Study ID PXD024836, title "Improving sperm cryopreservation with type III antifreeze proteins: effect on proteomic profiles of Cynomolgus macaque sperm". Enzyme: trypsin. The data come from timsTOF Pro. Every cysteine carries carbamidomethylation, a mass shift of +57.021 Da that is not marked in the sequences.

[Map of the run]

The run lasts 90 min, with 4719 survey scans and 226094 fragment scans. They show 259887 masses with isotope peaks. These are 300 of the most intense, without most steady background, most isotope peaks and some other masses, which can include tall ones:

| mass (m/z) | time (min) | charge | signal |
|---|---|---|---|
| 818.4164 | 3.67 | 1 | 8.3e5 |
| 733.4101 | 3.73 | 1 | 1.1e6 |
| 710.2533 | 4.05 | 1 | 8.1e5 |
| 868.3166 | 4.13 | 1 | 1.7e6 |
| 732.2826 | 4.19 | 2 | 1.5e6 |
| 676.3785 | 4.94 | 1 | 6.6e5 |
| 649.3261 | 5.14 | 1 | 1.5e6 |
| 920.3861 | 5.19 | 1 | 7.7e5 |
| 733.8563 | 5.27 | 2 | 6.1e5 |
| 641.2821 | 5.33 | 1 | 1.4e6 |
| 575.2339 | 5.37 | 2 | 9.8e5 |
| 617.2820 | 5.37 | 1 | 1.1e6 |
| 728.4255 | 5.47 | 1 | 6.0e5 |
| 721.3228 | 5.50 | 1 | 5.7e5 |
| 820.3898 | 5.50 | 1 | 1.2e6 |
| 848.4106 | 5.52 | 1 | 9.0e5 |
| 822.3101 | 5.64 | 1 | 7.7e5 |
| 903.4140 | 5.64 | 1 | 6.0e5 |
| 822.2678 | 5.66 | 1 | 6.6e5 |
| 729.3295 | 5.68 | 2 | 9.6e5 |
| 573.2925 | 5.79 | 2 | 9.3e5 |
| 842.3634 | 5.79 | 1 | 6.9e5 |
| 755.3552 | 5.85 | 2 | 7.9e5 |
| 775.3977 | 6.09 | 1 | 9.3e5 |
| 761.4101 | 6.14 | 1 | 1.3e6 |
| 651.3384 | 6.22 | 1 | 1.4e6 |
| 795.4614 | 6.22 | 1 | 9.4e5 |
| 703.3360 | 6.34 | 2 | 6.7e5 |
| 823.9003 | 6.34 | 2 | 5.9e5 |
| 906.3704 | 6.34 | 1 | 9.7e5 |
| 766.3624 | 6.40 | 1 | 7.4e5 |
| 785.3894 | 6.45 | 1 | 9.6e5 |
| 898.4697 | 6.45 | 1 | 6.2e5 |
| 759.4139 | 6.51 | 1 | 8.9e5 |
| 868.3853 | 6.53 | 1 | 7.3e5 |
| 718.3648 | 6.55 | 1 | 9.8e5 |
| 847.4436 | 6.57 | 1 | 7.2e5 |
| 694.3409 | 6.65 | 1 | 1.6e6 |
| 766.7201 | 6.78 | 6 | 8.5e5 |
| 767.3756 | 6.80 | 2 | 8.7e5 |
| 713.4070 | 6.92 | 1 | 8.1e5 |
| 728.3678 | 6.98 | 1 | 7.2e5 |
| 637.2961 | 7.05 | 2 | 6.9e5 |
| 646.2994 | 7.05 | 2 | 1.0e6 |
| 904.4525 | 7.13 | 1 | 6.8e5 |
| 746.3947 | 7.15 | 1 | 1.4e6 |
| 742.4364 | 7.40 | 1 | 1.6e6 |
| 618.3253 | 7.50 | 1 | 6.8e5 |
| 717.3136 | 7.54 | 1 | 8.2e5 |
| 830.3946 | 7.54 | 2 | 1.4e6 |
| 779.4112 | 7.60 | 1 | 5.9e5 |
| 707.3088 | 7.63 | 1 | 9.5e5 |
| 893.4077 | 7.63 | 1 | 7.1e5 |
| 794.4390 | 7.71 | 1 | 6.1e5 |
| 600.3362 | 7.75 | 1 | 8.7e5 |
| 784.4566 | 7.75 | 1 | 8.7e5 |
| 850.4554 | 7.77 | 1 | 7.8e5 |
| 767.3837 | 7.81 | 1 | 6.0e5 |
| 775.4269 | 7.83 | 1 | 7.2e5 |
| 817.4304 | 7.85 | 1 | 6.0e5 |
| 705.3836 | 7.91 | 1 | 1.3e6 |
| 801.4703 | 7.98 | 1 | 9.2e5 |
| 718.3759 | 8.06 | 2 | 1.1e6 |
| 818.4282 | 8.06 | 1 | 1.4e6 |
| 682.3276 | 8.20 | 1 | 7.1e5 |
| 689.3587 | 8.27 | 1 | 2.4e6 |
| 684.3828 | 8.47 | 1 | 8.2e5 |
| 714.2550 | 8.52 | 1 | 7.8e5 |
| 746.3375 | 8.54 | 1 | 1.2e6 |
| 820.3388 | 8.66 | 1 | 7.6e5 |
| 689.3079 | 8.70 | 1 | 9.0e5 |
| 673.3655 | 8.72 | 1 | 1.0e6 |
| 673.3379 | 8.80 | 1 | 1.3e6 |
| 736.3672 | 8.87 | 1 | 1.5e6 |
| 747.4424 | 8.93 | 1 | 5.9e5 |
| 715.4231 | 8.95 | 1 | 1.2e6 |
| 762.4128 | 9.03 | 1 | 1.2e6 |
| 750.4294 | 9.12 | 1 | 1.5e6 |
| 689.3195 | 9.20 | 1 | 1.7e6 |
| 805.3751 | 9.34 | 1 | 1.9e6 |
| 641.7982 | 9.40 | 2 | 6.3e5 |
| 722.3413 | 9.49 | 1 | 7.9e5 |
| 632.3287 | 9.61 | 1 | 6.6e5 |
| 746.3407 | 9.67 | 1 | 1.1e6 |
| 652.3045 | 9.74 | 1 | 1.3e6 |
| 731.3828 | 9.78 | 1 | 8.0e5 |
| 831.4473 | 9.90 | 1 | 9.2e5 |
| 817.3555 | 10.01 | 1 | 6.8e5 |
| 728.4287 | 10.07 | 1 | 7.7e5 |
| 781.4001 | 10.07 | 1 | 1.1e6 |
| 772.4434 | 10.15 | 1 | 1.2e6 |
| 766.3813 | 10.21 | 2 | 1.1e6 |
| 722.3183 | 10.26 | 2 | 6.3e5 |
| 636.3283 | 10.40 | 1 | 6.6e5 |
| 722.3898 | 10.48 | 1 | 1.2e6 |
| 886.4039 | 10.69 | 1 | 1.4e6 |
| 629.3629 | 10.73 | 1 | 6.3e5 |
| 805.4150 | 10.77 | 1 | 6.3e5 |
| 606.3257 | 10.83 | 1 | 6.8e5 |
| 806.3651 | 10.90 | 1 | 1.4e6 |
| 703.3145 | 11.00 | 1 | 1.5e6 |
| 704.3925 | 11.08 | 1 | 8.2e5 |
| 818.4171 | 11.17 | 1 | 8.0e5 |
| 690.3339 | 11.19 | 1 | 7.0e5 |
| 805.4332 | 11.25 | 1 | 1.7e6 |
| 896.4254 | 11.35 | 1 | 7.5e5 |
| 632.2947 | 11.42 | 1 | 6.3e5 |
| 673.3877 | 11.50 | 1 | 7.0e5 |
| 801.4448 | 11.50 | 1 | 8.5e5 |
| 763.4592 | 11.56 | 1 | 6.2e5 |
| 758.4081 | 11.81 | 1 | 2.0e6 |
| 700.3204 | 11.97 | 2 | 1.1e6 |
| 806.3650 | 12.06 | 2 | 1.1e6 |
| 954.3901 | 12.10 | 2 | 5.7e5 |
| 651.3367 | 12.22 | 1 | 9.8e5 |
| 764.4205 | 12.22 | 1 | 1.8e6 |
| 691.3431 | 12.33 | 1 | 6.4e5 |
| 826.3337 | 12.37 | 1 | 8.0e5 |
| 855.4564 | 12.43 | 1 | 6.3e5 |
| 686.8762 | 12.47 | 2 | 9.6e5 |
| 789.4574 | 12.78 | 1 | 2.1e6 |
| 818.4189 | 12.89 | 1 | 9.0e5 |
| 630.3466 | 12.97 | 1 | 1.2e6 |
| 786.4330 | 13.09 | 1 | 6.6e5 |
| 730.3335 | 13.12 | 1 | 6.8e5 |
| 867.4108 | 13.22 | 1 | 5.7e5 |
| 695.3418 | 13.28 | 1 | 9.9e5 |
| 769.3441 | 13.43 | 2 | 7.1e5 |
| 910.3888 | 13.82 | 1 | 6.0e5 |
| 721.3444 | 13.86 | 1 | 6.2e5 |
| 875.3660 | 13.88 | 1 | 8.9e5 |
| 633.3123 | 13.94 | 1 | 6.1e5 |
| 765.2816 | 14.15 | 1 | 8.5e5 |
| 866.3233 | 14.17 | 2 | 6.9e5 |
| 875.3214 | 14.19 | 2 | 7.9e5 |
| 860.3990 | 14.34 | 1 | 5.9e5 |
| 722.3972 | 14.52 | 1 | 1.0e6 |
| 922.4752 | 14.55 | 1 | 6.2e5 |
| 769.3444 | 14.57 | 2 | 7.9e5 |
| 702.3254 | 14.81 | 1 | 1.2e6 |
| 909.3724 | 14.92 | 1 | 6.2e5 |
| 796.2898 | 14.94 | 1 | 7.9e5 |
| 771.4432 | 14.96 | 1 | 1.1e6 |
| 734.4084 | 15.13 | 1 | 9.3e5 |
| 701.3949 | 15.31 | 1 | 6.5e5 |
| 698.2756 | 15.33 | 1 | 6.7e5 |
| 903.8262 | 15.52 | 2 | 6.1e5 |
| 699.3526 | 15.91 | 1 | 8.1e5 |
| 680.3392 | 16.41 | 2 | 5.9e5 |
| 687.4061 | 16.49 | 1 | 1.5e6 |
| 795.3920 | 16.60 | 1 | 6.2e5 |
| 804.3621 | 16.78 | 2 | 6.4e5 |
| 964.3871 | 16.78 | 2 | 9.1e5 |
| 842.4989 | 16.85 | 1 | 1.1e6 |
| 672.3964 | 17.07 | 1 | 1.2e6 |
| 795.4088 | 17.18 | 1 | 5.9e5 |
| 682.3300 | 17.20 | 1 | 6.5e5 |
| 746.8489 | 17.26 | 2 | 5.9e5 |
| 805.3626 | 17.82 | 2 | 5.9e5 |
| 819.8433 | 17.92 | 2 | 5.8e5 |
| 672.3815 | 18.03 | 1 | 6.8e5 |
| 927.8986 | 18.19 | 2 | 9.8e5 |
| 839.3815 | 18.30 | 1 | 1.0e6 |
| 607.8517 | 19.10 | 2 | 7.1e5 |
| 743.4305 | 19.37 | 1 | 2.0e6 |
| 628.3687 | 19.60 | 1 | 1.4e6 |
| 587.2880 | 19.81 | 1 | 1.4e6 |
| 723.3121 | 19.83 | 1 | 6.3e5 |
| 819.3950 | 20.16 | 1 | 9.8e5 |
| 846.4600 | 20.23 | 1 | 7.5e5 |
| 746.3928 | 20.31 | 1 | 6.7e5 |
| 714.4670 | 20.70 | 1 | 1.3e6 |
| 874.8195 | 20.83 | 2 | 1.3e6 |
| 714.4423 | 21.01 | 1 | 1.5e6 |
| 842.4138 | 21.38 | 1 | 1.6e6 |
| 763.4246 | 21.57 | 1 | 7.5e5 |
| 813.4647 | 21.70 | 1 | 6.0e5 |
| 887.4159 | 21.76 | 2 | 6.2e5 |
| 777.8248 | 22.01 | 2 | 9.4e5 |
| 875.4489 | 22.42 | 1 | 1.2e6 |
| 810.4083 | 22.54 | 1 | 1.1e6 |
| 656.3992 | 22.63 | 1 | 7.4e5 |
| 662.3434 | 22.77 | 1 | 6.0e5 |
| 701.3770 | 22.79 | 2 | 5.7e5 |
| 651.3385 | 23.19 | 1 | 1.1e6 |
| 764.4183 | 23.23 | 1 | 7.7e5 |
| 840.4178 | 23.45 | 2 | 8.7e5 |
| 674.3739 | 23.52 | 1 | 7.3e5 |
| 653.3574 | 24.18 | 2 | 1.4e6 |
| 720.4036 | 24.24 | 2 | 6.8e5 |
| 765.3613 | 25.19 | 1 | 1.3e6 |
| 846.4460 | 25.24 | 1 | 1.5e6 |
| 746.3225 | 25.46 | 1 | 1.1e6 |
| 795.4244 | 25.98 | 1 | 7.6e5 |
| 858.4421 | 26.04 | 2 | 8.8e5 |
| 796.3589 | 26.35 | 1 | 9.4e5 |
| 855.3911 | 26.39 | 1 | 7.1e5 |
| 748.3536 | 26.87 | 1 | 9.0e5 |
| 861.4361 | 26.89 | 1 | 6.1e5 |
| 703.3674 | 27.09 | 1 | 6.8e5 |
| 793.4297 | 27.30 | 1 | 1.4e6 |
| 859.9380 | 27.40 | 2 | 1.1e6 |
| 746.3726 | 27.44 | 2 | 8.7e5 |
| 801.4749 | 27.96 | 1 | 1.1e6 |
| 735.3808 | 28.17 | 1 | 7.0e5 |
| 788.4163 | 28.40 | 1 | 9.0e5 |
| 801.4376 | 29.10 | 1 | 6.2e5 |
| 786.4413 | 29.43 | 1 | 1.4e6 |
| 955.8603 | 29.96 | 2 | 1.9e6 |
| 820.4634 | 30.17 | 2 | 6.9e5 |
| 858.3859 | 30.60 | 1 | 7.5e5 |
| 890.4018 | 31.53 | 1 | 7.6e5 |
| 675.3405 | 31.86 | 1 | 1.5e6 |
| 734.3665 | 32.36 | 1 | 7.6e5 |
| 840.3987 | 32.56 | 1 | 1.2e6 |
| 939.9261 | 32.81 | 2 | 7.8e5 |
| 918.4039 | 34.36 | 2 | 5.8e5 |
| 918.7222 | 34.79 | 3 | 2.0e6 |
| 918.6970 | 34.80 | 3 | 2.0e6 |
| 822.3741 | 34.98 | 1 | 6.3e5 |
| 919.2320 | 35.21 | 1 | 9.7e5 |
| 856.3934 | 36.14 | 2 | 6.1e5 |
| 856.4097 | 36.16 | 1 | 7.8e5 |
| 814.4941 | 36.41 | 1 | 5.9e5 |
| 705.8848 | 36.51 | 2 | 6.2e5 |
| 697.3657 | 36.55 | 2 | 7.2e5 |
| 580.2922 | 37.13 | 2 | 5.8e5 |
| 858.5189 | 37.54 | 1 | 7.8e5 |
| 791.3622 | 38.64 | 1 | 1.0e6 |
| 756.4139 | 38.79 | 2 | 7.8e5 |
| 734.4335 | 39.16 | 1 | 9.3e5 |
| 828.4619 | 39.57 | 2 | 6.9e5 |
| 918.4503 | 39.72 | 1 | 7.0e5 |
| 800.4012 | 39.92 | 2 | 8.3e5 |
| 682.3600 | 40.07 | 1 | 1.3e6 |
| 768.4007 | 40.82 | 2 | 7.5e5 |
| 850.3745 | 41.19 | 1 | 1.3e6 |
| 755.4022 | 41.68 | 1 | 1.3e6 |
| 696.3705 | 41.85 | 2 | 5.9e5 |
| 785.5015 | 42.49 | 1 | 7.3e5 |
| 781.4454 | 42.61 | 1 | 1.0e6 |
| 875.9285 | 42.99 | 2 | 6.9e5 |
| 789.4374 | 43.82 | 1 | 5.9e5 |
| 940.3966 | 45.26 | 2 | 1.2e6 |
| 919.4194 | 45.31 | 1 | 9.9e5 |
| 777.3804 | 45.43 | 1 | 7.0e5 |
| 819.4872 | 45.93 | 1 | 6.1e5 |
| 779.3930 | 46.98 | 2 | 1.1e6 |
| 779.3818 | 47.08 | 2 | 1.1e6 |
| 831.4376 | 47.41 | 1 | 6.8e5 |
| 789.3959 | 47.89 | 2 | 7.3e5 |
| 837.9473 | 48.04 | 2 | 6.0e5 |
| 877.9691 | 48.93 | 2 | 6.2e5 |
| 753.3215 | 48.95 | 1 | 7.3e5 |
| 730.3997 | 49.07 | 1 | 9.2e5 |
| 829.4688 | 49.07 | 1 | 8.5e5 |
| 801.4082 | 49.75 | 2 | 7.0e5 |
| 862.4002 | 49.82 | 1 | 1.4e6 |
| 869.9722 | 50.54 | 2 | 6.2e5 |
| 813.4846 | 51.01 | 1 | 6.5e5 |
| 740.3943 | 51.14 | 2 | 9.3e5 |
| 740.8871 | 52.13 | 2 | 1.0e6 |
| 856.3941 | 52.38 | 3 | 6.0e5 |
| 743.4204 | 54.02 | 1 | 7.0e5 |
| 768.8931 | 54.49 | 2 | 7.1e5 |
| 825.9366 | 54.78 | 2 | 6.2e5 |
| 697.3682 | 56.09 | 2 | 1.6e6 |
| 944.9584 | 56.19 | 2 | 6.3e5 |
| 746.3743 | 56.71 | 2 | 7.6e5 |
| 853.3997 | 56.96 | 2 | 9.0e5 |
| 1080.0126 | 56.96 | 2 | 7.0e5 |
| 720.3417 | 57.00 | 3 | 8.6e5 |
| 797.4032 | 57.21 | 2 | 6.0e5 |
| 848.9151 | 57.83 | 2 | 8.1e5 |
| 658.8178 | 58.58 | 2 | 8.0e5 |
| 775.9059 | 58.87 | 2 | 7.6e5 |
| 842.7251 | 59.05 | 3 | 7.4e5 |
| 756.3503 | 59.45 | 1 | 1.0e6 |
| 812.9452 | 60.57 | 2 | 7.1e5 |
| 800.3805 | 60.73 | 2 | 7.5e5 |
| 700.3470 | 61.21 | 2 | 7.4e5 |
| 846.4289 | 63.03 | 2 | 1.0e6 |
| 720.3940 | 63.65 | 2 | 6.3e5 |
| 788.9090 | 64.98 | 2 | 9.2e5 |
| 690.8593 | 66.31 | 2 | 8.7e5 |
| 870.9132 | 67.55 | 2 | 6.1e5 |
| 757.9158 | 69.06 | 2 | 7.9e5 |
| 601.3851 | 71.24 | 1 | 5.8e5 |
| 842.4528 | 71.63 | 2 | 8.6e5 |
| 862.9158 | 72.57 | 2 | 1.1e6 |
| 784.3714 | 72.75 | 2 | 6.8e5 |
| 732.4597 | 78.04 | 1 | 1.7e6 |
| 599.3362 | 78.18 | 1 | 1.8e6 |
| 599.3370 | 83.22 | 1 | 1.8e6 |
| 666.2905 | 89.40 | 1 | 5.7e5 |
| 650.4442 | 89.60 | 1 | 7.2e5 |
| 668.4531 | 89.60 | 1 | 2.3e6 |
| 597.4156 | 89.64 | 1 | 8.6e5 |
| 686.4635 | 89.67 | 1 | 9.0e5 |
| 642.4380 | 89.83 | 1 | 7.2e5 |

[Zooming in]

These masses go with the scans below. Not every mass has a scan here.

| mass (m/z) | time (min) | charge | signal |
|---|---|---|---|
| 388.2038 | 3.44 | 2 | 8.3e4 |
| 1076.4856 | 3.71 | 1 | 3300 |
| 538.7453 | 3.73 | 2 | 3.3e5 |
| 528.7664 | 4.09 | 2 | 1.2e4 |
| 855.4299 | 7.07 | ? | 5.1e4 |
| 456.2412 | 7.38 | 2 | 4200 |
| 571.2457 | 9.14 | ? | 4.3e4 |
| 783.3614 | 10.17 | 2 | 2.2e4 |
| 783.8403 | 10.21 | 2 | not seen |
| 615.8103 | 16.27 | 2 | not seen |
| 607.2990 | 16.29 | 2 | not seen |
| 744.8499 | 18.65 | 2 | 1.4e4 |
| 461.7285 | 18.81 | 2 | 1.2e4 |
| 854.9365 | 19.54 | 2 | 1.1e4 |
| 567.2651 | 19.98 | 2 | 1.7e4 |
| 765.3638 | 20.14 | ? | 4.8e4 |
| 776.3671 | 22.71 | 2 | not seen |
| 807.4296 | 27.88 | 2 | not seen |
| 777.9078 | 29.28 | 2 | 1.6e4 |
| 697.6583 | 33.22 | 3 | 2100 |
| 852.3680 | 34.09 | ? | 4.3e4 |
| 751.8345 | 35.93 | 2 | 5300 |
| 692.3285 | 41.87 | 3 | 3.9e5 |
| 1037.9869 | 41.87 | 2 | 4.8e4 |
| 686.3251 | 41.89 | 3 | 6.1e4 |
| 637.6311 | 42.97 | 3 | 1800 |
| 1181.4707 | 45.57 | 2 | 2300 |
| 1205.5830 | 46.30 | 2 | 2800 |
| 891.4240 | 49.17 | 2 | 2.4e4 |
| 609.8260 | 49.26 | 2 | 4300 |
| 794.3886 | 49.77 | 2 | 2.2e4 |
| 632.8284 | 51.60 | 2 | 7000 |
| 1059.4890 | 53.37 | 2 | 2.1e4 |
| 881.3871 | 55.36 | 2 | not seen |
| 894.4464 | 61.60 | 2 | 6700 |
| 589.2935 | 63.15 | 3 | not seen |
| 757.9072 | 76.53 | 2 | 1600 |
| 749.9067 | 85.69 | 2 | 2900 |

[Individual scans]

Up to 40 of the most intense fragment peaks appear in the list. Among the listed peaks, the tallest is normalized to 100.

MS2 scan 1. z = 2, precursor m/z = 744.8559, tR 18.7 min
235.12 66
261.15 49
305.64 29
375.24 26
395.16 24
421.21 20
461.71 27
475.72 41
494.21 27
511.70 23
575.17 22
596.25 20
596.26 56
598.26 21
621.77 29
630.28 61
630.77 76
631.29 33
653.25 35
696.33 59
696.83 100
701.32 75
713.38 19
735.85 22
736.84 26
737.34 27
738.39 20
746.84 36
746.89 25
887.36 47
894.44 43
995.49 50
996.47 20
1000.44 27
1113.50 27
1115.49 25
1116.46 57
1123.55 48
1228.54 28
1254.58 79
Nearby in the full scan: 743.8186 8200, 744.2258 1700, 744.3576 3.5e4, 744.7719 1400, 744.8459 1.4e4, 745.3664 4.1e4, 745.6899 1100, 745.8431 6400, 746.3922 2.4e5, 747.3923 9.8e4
Peaks accounted for: 261.15 y2 +NK, 894.44 y7, 995.49 y8 +T, 1123.55 y9 +Q, 1254.58 y10 +M, 696.33 y11²⁺ +H, 235.12 b2 +PH, 494.21 b4 +MQ, 887.36 b7 +TYE, 1000.44 b8 +I, 735.85 precursor-H2O²⁺, 696.83 y11²⁺ iso1
Hits:
#1 PHMQTYEIDLNK: almost certain, 99%

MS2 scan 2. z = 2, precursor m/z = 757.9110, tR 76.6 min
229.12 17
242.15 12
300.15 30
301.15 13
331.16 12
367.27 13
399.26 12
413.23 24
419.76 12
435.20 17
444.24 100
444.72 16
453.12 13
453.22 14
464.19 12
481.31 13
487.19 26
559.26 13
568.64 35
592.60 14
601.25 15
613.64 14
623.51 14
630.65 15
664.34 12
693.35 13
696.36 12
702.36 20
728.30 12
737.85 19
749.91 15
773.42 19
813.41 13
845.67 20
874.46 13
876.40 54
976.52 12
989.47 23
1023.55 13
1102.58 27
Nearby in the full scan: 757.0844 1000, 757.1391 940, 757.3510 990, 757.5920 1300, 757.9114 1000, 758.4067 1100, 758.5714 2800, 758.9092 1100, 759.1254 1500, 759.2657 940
Peaks accounted for: 444.24 y4, 559.26 y5 +D, 876.40 y8 +GM[+15.9949]L, 989.47 y9 +L, 1102.58 y10 +L, 229.12 b2 +DL, 300.15 b3 +A, 413.23 b4 +I
Hits:
#1 DLAILLGM[+15.9949]LDPAEK: highly likely, 90%

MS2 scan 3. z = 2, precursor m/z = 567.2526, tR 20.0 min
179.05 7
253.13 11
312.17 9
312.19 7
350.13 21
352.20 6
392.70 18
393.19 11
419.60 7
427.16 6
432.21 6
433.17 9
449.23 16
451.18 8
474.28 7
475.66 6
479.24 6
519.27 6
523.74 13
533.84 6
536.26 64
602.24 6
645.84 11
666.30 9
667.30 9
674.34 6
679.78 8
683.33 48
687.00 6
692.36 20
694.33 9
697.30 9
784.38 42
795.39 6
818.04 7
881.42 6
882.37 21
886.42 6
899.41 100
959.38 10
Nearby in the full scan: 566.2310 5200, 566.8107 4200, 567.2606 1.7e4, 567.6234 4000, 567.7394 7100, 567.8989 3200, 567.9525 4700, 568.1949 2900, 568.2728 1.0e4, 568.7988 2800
Peaks accounted for: 449.23 y3 +HHR, 536.26 y4 +S, 683.33 y5 +F, 784.38 y6 +T, 392.70 y6²⁺, 899.41 y7 +D, 523.74 y8²⁺ +F, 350.13 b3 +SFD, 451.18 b4 +T, 959.38 b8, 432.21 y3-NH3, 666.30 y5-NH3, 882.37 y7-NH3, 433.17 b4-H2O
Hits:
#1 SFDTFSHHR: almost certain, 99%

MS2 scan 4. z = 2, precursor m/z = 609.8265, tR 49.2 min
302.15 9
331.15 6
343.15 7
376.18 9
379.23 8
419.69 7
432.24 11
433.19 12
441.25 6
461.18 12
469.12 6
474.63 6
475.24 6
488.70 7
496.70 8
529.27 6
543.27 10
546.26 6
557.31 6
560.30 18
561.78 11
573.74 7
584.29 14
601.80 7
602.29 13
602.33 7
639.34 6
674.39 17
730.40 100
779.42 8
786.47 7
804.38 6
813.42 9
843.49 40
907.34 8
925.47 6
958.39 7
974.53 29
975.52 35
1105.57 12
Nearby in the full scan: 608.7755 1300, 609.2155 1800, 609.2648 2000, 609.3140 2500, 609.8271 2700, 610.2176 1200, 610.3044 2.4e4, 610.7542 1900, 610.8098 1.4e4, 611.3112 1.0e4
Peaks accounted for: 432.24 y4, 560.30 y5 +Q, 730.40 y7 +GI, 843.49 y8 +L, 974.53 y9 +M, 1105.57 y10 +M, 376.18 b3 +IMM, 543.27 y5-NH3, 433.19 internal-MMLG
Hits:
#1 IMMLGIQGDLK: almost certain, 99%

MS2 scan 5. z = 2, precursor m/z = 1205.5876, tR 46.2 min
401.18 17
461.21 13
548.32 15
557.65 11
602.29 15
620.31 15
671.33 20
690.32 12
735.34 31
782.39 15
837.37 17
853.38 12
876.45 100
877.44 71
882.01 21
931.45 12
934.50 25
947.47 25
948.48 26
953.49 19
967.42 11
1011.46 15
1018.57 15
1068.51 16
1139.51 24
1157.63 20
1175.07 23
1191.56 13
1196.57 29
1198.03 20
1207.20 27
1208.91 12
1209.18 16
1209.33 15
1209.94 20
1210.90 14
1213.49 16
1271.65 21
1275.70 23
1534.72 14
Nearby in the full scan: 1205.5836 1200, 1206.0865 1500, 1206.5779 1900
Peaks accounted for: 876.45 y8, 947.47 y9 +A, 1157.63 y11 +PL, 1271.65 y13 +GG, 853.38 b8, 1011.46 b10 +GT, 1139.51 b11 +Q, 1534.72 b16, 1196.57 precursor-H2O²⁺, 401.18 internal-APMT, 948.48 y9 iso1
Hits:
#1 YLSSVSSEGTQGGPLAPMTGTIEK: highly likely, 90%

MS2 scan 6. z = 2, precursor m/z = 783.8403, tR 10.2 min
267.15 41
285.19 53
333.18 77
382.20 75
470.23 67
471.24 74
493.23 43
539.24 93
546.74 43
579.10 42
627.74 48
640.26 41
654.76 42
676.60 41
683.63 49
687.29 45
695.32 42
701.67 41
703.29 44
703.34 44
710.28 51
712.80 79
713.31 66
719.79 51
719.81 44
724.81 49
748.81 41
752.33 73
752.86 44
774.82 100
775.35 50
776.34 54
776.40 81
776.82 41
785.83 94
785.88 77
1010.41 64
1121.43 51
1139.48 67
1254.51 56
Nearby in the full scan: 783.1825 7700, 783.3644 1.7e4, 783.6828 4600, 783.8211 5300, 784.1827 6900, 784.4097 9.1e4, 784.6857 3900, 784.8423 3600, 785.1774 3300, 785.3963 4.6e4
Peaks accounted for: 333.18 y3 +EGK, 470.23 y4 +H, 1010.41 y8, 1139.48 y9 +E, 1254.51 y10 +D, 627.74 y10²⁺, 712.80 y12²⁺ +GI, 539.24 b6-H2O, 774.82 precursor-H2O²⁺, 775.35 precursor-NH3²⁺
Hits:
#1 AAGIDEQEN[-17.0265]WHEGK: less likely, 25%
#2 AAGIDEQ[-17.0265]ENWHEGK: less likely, 15%
Localization is not certain.

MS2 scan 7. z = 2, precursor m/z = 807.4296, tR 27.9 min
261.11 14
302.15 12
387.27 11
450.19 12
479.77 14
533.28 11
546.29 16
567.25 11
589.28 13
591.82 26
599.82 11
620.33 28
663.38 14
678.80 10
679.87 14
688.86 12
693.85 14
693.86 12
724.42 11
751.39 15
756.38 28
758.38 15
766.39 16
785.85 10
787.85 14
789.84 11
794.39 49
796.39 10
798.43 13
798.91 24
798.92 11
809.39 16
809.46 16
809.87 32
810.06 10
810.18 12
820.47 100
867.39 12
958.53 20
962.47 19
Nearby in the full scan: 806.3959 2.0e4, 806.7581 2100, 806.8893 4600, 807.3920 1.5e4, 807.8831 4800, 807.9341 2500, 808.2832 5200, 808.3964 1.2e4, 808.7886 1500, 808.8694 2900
Peaks accounted for: 387.27 y3 +VLR, 820.47 y8, 591.82 y11²⁺ +PQH, 620.33 y12²⁺ +G, 693.86 y13²⁺ +F, 794.39 b7, 962.47 b9 +PA, 766.39 a7, 798.43 precursor-H2O²⁺, 798.92 precursor-NH3²⁺, 533.28 internal-PAAHGV
Hits:
#1 LNFGPQHPAAHGVLR: highly likely, 90%

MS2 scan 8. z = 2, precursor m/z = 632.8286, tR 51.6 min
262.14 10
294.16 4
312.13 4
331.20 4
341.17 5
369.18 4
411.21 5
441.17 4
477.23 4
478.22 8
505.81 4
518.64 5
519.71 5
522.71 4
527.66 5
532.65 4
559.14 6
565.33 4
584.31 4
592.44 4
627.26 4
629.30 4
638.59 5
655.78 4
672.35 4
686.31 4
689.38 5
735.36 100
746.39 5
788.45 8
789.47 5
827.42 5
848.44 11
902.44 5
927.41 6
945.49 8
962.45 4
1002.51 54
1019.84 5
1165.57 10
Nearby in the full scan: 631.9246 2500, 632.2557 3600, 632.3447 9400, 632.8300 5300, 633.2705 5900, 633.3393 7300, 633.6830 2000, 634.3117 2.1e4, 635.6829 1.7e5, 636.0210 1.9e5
Peaks accounted for: 262.14 y2 +DK, 735.36 y6, 848.44 y7 +L, 945.49 y8 +P, 1002.51 y9 +G, 1165.57 y10 +Y
Hits:
#1 VYGPLPQTFDK: almost certain, 99%

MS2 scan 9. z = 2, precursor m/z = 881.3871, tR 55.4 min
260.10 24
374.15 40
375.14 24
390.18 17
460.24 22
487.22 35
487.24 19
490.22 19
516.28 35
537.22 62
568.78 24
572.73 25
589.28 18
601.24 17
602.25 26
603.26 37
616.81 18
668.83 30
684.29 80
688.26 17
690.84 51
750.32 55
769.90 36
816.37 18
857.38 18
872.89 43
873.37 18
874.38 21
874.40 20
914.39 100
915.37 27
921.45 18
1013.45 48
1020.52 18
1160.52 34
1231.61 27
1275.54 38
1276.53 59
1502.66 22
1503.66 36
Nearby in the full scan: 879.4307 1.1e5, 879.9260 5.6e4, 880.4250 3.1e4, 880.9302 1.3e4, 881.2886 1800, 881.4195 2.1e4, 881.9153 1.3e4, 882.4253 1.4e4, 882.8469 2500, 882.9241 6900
Peaks accounted for: 537.22 y4, 684.29 y5 +F, 914.39 y7 +TE, 1013.45 y8 +V, 1160.52 y9 +F, 1275.54 y10 +D, 1502.66 y12 +NL, 260.10 b2 +MQ, 374.15 b3 +N, 487.24 b4 +L, 602.25 b5 +D, 872.89 precursor-NH3²⁺, 1503.66 y12 iso1
Hits:
#1 MQNLDFVTEFCTEK: almost certain, 99%

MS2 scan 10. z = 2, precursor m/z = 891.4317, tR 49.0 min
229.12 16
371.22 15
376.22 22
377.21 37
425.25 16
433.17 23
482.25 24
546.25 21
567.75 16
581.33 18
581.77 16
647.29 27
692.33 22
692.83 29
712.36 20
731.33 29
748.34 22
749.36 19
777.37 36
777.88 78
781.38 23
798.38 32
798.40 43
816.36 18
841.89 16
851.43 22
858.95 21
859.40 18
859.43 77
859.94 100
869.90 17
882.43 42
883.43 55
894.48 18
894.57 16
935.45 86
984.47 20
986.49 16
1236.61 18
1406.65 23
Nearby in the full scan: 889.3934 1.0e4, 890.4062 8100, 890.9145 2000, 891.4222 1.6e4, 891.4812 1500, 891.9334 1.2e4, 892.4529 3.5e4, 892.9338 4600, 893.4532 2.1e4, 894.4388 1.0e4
Peaks accounted for: 376.22 y3 +TQK, 798.40 y7, 935.45 y8 +H, 1236.61 y11 +TTV, 692.33 y12²⁺ +M[+15.9949], 777.37 y14²⁺ +GL, 841.89 y15²⁺ +E, 229.12 b2 +VE, 546.25 b5 +GLM[+15.9949], 647.29 b6 +T, 748.34 b7 +T, 984.47 b9 +VH, 1406.65 b13, 781.38 y7-NH3, 859.43 precursor-CH4SO²⁺, 882.43 precursor-H2O²⁺, 692.83 y12²⁺ iso1, 859.94 precursor-CH4SO²⁺ iso1
Hits:
#1 VEGLM[+15.9949]TTVHSYTATQK: highly likely, 90%

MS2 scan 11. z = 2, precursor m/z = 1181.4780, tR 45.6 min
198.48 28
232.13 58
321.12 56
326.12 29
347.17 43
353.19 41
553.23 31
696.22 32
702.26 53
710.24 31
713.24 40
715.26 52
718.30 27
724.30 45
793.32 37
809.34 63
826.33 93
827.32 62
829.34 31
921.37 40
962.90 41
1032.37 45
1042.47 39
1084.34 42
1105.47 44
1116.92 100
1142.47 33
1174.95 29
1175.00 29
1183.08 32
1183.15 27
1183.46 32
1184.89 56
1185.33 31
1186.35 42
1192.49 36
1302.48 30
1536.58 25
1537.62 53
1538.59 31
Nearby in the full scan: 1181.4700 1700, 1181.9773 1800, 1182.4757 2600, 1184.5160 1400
Peaks accounted for: 232.13 y2 +GR, 347.17 y3 +D, 921.37 y7, 1105.47 y9 +PS, 1192.49 y10 +S, 1536.58 y13 +PSC, 553.23 b5, 713.24 b6 +C, 826.33 b7 +L, 696.22 b6-NH3
Hits:
#1 SSYTNCLPSCSPSCWDLDGR: highly likely, 90%

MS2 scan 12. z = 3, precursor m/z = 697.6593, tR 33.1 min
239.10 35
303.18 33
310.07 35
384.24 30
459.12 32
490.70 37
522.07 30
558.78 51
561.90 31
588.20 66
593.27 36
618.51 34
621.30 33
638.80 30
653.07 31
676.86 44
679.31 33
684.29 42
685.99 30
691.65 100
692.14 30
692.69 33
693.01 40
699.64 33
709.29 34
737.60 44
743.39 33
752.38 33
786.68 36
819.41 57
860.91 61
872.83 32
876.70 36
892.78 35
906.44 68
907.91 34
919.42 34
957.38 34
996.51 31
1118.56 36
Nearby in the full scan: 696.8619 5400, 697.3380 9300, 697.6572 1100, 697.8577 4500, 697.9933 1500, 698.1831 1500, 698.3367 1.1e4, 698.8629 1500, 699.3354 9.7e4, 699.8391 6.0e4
Peaks accounted for: 819.41 y7, 906.44 y8 +S, 558.78 y10²⁺ +PI, 752.38 y13²⁺ +W[+15.9949]GK, 860.91 y15²⁺ +CG, 588.20 b6, 593.27 b11²⁺, 743.39 y13-H2O²⁺, 957.38 b9-H2O, 691.65 precursor-H2O³⁺
Hits:
#1 GPTDCGW[+15.9949]GKPISESLESVR: less likely, 35%

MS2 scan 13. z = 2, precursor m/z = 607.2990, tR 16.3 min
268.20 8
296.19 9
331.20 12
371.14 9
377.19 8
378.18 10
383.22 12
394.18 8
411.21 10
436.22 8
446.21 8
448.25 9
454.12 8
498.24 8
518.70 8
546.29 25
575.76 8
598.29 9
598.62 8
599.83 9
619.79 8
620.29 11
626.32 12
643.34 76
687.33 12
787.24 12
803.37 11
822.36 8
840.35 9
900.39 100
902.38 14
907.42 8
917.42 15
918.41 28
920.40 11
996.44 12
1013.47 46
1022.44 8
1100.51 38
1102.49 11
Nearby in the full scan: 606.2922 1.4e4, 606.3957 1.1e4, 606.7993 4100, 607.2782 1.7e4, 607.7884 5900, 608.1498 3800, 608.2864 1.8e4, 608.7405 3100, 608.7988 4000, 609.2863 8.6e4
Peaks accounted for: 331.20 y3 +GVR, 546.29 y5 +SQ, 643.34 y6 +P, 803.37 y7 +C, 900.39 y8 +N[-17.0265], 1013.47 y9 +I, 1100.51 y10 +S, 411.21 b4, 626.32 y6-NH3, 996.44 y9-NH3, 498.24 y9-H2O²⁺, 296.19 b3-H2O, 1022.44 b10-NH3, 383.22 a4, 598.29 precursor-H2O²⁺, 371.14 internal-IN[-17.0265]C
Hits:
#1 LSIN[-17.0265]CPSQGVR: more likely than not, 75%

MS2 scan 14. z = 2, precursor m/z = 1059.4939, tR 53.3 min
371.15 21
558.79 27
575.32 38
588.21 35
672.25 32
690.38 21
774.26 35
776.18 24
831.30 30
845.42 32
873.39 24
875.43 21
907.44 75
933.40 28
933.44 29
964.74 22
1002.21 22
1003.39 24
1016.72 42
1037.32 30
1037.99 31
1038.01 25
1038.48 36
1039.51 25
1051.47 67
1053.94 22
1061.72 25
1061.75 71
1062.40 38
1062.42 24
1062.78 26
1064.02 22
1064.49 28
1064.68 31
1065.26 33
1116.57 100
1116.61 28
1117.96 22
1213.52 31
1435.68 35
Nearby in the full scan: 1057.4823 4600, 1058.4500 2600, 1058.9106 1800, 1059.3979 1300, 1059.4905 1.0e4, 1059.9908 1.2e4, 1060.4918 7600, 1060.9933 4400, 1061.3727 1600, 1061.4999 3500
Peaks accounted for: no assignments
Hits: not identified

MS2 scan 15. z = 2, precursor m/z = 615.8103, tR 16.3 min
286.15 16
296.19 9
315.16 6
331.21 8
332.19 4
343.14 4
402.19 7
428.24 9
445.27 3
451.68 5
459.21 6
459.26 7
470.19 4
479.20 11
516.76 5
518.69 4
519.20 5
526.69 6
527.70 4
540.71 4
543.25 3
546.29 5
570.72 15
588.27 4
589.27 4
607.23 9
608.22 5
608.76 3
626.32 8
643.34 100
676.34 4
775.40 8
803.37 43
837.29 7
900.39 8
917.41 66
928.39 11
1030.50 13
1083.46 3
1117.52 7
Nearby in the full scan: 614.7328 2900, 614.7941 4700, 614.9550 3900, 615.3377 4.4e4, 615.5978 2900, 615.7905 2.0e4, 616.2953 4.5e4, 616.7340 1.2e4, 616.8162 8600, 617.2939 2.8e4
Peaks accounted for: 331.21 y3 +GVR, 459.26 y4 +Q, 546.29 y5 +S, 643.34 y6 +P, 803.37 y7 +C, 402.19 y7²⁺, 917.41 y8 +N, 459.21 y8²⁺, 1030.50 y9 +I, 1117.52 y10 +S, 428.24 b4, 588.27 b5 +C, 626.32 y6-NH3, 900.39 y8-NH3, 296.19 b3-H2O, 315.16 internal-SIN
Hits:
#1 LSINCPSQGVR: almost certain, 99%

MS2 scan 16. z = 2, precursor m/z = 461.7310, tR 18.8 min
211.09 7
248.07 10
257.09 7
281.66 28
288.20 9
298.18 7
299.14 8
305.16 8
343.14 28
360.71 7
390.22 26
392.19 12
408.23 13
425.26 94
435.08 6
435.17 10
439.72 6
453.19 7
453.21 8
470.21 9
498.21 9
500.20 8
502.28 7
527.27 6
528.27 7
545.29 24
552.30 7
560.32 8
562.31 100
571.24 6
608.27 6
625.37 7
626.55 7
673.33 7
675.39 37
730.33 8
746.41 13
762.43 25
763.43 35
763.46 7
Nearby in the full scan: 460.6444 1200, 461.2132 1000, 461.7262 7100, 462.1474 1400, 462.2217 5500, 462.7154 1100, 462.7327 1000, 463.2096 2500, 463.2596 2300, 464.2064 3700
Peaks accounted for: 288.20 y2 +LR, 425.26 y3 +H, 562.31 y4 +H, 281.66 y4²⁺, 675.39 y5 +L, 762.43 y6 +S, 248.07 b2 +CS, 498.21 b4 +LH, 408.23 y3-NH3, 545.29 y4-NH3, 343.14 b3-H2O, 730.33 b6-H2O, 470.21 a4, 453.21 precursor-NH3²⁺
Hits:
#1 CSLHHLR: almost certain, 99%

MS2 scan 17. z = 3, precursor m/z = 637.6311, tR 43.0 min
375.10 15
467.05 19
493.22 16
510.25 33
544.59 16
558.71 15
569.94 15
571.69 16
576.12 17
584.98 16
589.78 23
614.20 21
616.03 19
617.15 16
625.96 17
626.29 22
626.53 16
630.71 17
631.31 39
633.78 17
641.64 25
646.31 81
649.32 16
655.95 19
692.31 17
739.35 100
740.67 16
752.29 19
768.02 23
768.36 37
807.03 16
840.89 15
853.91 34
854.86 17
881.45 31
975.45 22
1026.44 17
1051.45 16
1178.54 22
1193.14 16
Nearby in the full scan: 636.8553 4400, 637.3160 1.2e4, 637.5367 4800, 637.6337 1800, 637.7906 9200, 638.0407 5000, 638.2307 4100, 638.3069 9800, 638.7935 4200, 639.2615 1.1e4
Peaks accounted for: 631.31 y5, 768.36 y6 +H, 881.45 y7 +L, 1178.54 y9 +CH, 589.78 y9²⁺, 646.31 y10²⁺ +L, 739.35 y11²⁺ +W
Hits:
#1 GFTQWLCHLHNEVNR: almost certain, 99%

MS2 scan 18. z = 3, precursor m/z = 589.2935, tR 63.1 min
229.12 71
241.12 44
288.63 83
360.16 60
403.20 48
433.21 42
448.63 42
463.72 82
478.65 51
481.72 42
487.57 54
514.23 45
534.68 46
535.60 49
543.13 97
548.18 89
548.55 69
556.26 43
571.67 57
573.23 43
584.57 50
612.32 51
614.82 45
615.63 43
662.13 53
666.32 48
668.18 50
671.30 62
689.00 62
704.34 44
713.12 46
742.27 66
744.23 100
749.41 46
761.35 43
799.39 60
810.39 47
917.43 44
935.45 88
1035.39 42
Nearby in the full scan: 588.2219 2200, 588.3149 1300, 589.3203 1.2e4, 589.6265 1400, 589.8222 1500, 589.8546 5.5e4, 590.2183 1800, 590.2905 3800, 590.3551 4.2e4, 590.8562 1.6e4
Peaks accounted for: 935.45 y8, 229.12 b2 +VE, 810.39 b15²⁺
Hits:
#1 VEGLMTTVHSYTATQK: less likely, 35%

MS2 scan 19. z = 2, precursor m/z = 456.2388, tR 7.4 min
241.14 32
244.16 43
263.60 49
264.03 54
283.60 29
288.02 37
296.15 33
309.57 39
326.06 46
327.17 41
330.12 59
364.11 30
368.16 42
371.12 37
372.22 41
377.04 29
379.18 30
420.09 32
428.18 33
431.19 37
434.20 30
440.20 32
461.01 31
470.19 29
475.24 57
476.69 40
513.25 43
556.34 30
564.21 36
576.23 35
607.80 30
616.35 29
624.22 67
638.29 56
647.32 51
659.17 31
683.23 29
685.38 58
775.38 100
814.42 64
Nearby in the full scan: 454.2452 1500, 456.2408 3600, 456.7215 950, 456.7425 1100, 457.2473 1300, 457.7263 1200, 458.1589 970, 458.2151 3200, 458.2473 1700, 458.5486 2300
Peaks accounted for: 372.22 y3 +QPK, 556.34 y5 +AI, 685.38 y6 +E, 814.42 y7 +E
Hits:
#1 PEEAIQPK: more likely than not, 65%

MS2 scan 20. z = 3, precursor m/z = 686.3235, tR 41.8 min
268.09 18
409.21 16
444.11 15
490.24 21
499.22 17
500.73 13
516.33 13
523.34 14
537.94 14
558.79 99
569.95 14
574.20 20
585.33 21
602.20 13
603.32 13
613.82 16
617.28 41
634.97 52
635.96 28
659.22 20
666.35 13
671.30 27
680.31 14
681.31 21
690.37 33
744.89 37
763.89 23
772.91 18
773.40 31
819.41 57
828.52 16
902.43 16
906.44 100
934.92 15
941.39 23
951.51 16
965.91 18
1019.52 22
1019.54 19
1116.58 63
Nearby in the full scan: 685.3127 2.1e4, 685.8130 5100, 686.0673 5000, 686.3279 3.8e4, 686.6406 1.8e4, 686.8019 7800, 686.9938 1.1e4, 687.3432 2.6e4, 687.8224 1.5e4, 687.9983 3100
Peaks accounted for: 690.37 y6, 819.41 y7 +E, 906.44 y8 +S, 1019.54 y9 +I, 1116.58 y10 +P, 558.79 y10²⁺, 772.91 y14²⁺, 634.97 y17³⁺ +T[-18.0106]DC, 941.39 b9, 585.33 y5-H2O, 613.82 y11-H2O²⁺, 763.89 y14-H2O²⁺, 680.31 precursor-H2O³⁺, 773.40 y14²⁺ iso1
Hits:
#1 GPT[-18.0106]DCGWGKPISESLESVR: less likely, 25%
#2 GPTD[-18.0106]CGWGKPISESLESVR: less likely, 15%
Localization is not certain.

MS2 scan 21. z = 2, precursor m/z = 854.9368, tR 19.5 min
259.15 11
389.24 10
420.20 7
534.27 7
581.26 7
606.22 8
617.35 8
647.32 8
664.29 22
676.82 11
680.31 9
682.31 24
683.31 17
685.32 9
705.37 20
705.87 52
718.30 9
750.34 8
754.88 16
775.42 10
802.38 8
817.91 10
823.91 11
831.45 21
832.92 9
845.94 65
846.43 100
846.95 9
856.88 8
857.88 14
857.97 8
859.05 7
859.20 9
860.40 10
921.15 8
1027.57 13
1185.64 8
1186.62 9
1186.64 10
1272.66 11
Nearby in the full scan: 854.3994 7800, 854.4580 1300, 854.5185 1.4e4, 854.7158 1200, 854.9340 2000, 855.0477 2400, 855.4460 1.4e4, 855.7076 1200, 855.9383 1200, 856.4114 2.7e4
Peaks accounted for: 389.24 y3 +LEK, 831.45 y7, 1027.57 y9 +PV, 1185.64 y11 +GT, 1272.66 y12 +S, 705.37 y13²⁺ +H, 581.26 b6, 682.31 b7 +T, 664.29 b7-H2O, 860.40 b9-H2O, 845.94 precursor-H2O²⁺, 846.43 precursor-NH3²⁺, 1186.64 y11 iso1
Hits:
#1 EAVHSGTPVTNNLLEK: highly likely, 90%

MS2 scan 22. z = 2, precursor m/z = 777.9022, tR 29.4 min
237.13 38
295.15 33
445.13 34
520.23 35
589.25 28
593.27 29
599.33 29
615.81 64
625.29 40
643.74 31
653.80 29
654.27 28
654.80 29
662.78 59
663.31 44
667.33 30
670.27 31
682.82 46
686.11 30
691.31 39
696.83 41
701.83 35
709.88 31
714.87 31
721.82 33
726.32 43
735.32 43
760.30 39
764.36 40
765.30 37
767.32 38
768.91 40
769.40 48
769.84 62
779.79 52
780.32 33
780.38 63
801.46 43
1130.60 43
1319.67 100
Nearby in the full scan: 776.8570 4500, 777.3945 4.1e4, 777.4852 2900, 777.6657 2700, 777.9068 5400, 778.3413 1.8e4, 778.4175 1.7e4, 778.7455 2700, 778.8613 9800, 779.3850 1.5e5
Peaks accounted for: 801.46 y7, 1130.60 y12, 667.33 b14-H2O²⁺, 768.91 precursor-H2O²⁺, 769.40 precursor-NH3²⁺
Hits:
#1 HVSTGGGASLELLEGK: about even, 60%

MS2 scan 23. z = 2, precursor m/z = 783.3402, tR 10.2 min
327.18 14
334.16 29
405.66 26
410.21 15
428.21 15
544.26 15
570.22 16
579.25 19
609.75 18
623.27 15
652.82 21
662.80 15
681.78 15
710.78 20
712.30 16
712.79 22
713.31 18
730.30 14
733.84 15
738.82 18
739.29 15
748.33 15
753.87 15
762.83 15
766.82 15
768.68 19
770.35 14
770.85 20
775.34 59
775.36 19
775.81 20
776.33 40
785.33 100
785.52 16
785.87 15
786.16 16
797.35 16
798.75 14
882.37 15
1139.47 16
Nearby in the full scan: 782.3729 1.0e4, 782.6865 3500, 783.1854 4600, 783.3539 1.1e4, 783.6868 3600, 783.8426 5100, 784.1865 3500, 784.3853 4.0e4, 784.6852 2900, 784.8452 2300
Peaks accounted for: 770.35 y6, 712.30 y12²⁺, 410.21 b5, 681.78 b12²⁺, 882.37 y7-NH3, 1139.47 y9-NH3, 738.82 y13-H2O²⁺
Hits:
#1 AAGID[-18.0106]EQENWHEGK: less likely, 20%
#2 AAGIDE[-18.0106]QENWHEGK: less likely, 10%
#3 AAGIDEQE[-18.0106]NWHEGK: less likely, 5%
Localization is not certain.

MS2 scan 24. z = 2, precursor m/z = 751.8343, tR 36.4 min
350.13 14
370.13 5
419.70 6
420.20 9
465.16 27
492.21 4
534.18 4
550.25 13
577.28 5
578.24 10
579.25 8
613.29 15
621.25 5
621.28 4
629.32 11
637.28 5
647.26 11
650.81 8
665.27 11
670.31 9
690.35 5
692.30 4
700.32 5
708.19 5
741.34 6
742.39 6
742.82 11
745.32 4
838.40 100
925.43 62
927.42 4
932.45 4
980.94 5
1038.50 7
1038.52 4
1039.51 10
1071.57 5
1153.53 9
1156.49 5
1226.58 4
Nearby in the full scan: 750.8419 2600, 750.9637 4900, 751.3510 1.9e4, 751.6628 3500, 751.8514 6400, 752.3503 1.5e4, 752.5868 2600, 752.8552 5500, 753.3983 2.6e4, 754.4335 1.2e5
Peaks accounted for: 613.29 y5, 670.31 y6 +G, 741.34 y7 +A, 838.40 y8 +P, 419.70 y8²⁺, 925.43 y9 +S, 1038.52 y10 +L, 1153.53 y11 +D, 577.28 y11²⁺, 350.13 b3 +YDA, 465.16 b4 +D, 578.24 b5 +L, 665.27 b6 +S, 1156.49 b11, 647.26 b6-H2O, 550.25 a5, 637.28 a6, 742.82 precursor-H2O²⁺, 492.21 internal-PAGHE, 621.25 internal-PAGHEE
Hits:
#1 YDADLSPAGHEEAK: almost certain, 99%

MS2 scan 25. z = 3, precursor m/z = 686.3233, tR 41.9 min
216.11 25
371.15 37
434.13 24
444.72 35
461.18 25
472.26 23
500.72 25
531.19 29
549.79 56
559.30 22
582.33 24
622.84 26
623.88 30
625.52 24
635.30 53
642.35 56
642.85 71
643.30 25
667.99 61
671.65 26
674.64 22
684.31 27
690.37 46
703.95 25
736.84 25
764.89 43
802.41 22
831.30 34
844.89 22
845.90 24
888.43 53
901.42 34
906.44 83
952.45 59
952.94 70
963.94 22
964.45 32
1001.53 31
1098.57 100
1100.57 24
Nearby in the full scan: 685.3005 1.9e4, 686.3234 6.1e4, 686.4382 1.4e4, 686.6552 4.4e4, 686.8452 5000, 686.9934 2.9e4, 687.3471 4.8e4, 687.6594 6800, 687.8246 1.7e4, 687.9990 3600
Peaks accounted for: 690.37 y6, 888.43 y8 +S[-18.0106]E, 444.72 y8²⁺, 1001.53 y9 +I, 1098.57 y10 +P, 549.79 y10²⁺, 642.35 y12²⁺ +GK, 901.42 y16²⁺, 371.15 b4, 531.19 b5 +C, 831.30 b8 +GWG, 684.31 b13²⁺, 802.41 y7-NH3, 434.13 internal-TDCG, 642.85 y12²⁺ iso1
Hits:
#1 GPTDCGWGKPIS[-18.0106]ESLESVR: about even, 45%
#2 GPTDCGWGKPISE[-18.0106]SLESVR: about even, 40%
Localization is not certain.

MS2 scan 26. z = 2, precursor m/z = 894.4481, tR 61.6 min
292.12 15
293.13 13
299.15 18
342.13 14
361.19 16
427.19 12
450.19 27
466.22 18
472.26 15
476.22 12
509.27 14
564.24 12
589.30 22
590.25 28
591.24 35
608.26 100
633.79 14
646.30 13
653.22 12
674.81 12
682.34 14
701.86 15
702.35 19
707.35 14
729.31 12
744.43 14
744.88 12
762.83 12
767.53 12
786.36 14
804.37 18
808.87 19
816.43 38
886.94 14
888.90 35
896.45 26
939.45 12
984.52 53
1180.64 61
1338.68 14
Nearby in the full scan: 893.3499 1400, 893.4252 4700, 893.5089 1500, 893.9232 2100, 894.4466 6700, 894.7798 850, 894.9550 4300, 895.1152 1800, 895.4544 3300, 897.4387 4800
Peaks accounted for: 361.19 y2 +WR, 476.22 y3 +D, 816.43 y6 +NIL, 984.52 y8 +PA, 1180.64 y10 +PV, 450.19 b4, 608.26 b6 +GT, 804.37 b8 +PV, 590.25 b6-H2O, 591.24 b6-NH3, 786.36 b8-H2O
Hits:
#1 SAYQGTPVPANILDWR: highly likely, 90%

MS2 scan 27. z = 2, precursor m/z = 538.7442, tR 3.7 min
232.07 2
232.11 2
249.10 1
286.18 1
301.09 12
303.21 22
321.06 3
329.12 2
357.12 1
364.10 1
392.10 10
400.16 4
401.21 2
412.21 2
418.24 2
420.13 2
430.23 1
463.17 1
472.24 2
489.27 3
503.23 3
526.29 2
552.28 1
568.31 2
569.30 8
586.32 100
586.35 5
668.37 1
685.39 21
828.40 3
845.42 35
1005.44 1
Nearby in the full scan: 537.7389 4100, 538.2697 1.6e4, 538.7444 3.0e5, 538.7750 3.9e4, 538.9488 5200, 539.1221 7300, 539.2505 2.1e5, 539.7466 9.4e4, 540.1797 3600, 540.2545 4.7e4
Peaks accounted for: 303.21 y2 +KR, 418.24 y3 +D, 489.27 y4 +A, 586.32 y5 +P, 685.39 y6 +V, 845.42 y7 +C, 1005.44 y8 +C, 503.23 y8²⁺, 232.07 b2 +AC, 392.10 b3 +C, 286.18 y2-NH3, 401.21 y3-NH3, 472.24 y4-NH3, 568.31 y5-H2O, 569.30 y5-NH3, 668.37 y6-NH3, 828.40 y7-NH3, 364.10 a3, 321.06 internal-CC, 412.21 internal-PADK, 420.13 internal-CCV
Hits:
#1 ACCVPADKR: almost certain, 99%

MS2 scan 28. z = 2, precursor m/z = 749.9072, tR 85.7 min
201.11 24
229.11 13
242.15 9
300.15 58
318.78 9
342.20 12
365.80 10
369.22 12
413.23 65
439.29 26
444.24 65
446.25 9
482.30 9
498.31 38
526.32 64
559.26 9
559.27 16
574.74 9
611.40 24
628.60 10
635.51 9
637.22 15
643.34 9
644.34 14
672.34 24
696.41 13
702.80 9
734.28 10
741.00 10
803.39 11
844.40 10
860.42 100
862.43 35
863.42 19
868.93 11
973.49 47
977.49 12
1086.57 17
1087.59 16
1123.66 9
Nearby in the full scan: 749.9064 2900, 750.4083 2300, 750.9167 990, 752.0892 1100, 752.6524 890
Against scan 2, this peptide measures about 16.01 Da lighter. Recurring here: that scan's b2, b3, b4, y4 and y5. Moved by the same mass: scan 2's y8 to 860.42, y10 to 1086.57.
Peaks accounted for: 444.24 y4, 559.27 y5 +D, 672.34 y6 +L, 803.39 y7 +M, 860.42 y8 +G, 973.49 y9 +L, 1086.57 y10 +L, 229.11 b2 +DL, 300.15 b3 +A, 413.23 b4 +I, 526.32 b5 +L, 696.41 b7 +LG
Hits:
#1 DLAILLGMLDPAEK: almost certain, 99%

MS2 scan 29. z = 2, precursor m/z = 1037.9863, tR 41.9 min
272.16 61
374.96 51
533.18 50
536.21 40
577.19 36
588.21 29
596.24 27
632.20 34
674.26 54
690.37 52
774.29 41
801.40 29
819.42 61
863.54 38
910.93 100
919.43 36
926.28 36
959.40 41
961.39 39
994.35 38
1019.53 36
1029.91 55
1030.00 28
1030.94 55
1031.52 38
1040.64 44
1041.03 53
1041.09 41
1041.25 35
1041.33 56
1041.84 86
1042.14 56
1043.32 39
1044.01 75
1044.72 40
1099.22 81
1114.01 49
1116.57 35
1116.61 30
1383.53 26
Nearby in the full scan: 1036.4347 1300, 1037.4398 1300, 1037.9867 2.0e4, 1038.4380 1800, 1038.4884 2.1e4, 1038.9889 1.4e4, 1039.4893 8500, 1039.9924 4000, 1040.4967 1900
Peaks accounted for: 690.37 y6, 819.42 y7 +E, 1019.53 y9 +IS, 1116.57 y10 +P, 588.21 b6, 774.29 b7 +W, 959.40 b9 +GK, 801.40 y7-H2O
Hits:
#1 GPTDCGWGKPISESLESVR: highly likely, 90%

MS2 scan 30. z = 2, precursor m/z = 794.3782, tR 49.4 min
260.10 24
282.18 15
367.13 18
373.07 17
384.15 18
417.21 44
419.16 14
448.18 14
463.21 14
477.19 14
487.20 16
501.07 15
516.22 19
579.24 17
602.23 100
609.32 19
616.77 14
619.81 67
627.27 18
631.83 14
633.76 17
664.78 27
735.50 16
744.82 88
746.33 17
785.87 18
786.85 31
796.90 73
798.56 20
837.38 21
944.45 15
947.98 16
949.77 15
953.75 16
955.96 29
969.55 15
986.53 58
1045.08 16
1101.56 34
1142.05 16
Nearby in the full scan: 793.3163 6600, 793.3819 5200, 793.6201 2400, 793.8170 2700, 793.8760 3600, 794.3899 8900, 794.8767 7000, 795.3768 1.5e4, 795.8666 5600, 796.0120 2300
Peaks accounted for: 986.53 y9, 1101.56 y10 +D, 619.81 y11²⁺ +H, 487.20 b3 +WYH, 602.23 b4 +D, 664.78 b11²⁺, 785.87 precursor-NH3²⁺
Hits:
#1 WYHDPACTTPVLK: more likely than not, 75%

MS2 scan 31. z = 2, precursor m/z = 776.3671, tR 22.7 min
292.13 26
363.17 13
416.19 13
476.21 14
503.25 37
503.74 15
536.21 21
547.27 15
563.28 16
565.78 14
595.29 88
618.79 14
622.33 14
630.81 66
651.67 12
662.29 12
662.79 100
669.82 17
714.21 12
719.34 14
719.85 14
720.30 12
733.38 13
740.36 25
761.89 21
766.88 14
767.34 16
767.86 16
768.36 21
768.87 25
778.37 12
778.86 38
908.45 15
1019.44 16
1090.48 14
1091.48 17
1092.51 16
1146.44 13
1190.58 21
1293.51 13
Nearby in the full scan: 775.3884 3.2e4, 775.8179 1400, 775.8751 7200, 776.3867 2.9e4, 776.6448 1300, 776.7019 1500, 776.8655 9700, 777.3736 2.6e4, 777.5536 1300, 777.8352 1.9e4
Peaks accounted for: 740.36 y6, 908.45 y8 +PA, 503.25 y9²⁺ +P, 1092.51 y10 +S, 595.29 y11²⁺ +P, 630.81 y12²⁺ +A, 292.13 b2 +YQ, 363.17 b3 +A, 1019.44 b10-NH3, 767.86 precursor-NH3²⁺, 768.36 precursor-NH3²⁺ iso1, 768.87 precursor-NH3²⁺ iso2
Hits:
#1 YQAPSPPAHSGFHR: more likely than not, 75%

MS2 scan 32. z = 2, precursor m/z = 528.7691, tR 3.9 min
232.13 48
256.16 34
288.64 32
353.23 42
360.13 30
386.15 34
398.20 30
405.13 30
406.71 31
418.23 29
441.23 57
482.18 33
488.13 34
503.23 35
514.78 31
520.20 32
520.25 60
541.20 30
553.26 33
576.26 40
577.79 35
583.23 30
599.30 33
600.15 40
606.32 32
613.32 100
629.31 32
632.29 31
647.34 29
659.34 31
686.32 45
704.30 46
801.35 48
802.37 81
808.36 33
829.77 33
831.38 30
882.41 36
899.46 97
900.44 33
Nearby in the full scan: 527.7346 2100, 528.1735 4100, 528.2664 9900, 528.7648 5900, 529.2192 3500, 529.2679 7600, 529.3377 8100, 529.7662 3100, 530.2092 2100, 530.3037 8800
Peaks accounted for: 576.26 y5, 704.30 y6 +Q, 801.35 y7 +P, 900.44 y8 +V, 353.23 b3 +RVP, 882.41 b8, 808.36 b7-NH3, 520.25 precursor-NH3²⁺, 386.15 internal-PQC
Hits:
#1 RVPQCPSGR: almost certain, 98%

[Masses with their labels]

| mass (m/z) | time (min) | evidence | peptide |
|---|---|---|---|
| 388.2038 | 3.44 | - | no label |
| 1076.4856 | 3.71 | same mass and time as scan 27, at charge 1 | ACCVPADKR |
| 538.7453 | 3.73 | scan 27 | ACCVPADKR |
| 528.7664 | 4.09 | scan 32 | RVPQCPSGR |
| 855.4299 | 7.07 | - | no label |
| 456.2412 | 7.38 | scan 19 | PEEAIQPK (uncertain) |
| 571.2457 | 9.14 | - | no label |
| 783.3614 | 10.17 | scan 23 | AAGID[-18.0106]EQENWHEGK (only a guess) |
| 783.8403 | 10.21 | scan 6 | AAGIDEQEN[-17.0265]WHEGK (only a guess) |
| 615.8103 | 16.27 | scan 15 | LSINCPSQGVR |
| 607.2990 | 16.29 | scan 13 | LSIN[-17.0265]CPSQGVR (uncertain) |
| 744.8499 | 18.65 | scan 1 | PHMQTYEIDLNK |
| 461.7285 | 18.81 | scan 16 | CSLHHLR |
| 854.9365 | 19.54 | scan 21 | EAVHSGTPVTNNLLEK |
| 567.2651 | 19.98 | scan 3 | SFDTFSHHR |
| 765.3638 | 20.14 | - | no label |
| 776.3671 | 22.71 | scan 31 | YQAPSPPAHSGFHR (uncertain) |
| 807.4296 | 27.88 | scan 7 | LNFGPQHPAAHGVLR |
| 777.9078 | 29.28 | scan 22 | HVSTGGGASLELLEGK (uncertain) |
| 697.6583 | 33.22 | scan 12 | GPTDCGW[+15.9949]GKPISESLESVR (only a guess) |
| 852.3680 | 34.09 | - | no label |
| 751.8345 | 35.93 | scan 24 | YDADLSPAGHEEAK |
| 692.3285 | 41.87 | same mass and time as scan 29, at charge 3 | GPTDCGWGKPISESLESVR |
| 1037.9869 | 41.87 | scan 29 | GPTDCGWGKPISESLESVR |
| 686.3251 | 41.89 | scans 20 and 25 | GPTDCGWGKPIS[-18.0106]ESLESVR (site uncertain) |
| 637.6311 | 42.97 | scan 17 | GFTQWLCHLHNEVNR |
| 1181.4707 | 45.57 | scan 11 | SSYTNCLPSCSPSCWDLDGR |
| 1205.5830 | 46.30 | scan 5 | YLSSVSSEGTQGGPLAPMTGTIEK |
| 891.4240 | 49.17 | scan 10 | VEGLM[+15.9949]TTVHSYTATQK |
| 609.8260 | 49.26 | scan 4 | IMMLGIQGDLK |
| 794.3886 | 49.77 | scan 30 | WYHDPACTTPVLK (uncertain) |
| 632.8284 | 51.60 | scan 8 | VYGPLPQTFDK |
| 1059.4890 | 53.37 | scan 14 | no label |
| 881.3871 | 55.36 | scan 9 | MQNLDFVTEFCTEK |
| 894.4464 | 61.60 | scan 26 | SAYQGTPVPANILDWR |
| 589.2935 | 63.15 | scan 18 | VEGLMTTVHSYTATQK (only a guess) |
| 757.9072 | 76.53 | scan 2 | DLAILLGM[+15.9949]LDPAEK |
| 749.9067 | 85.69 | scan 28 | DLAILLGMLDPAEK |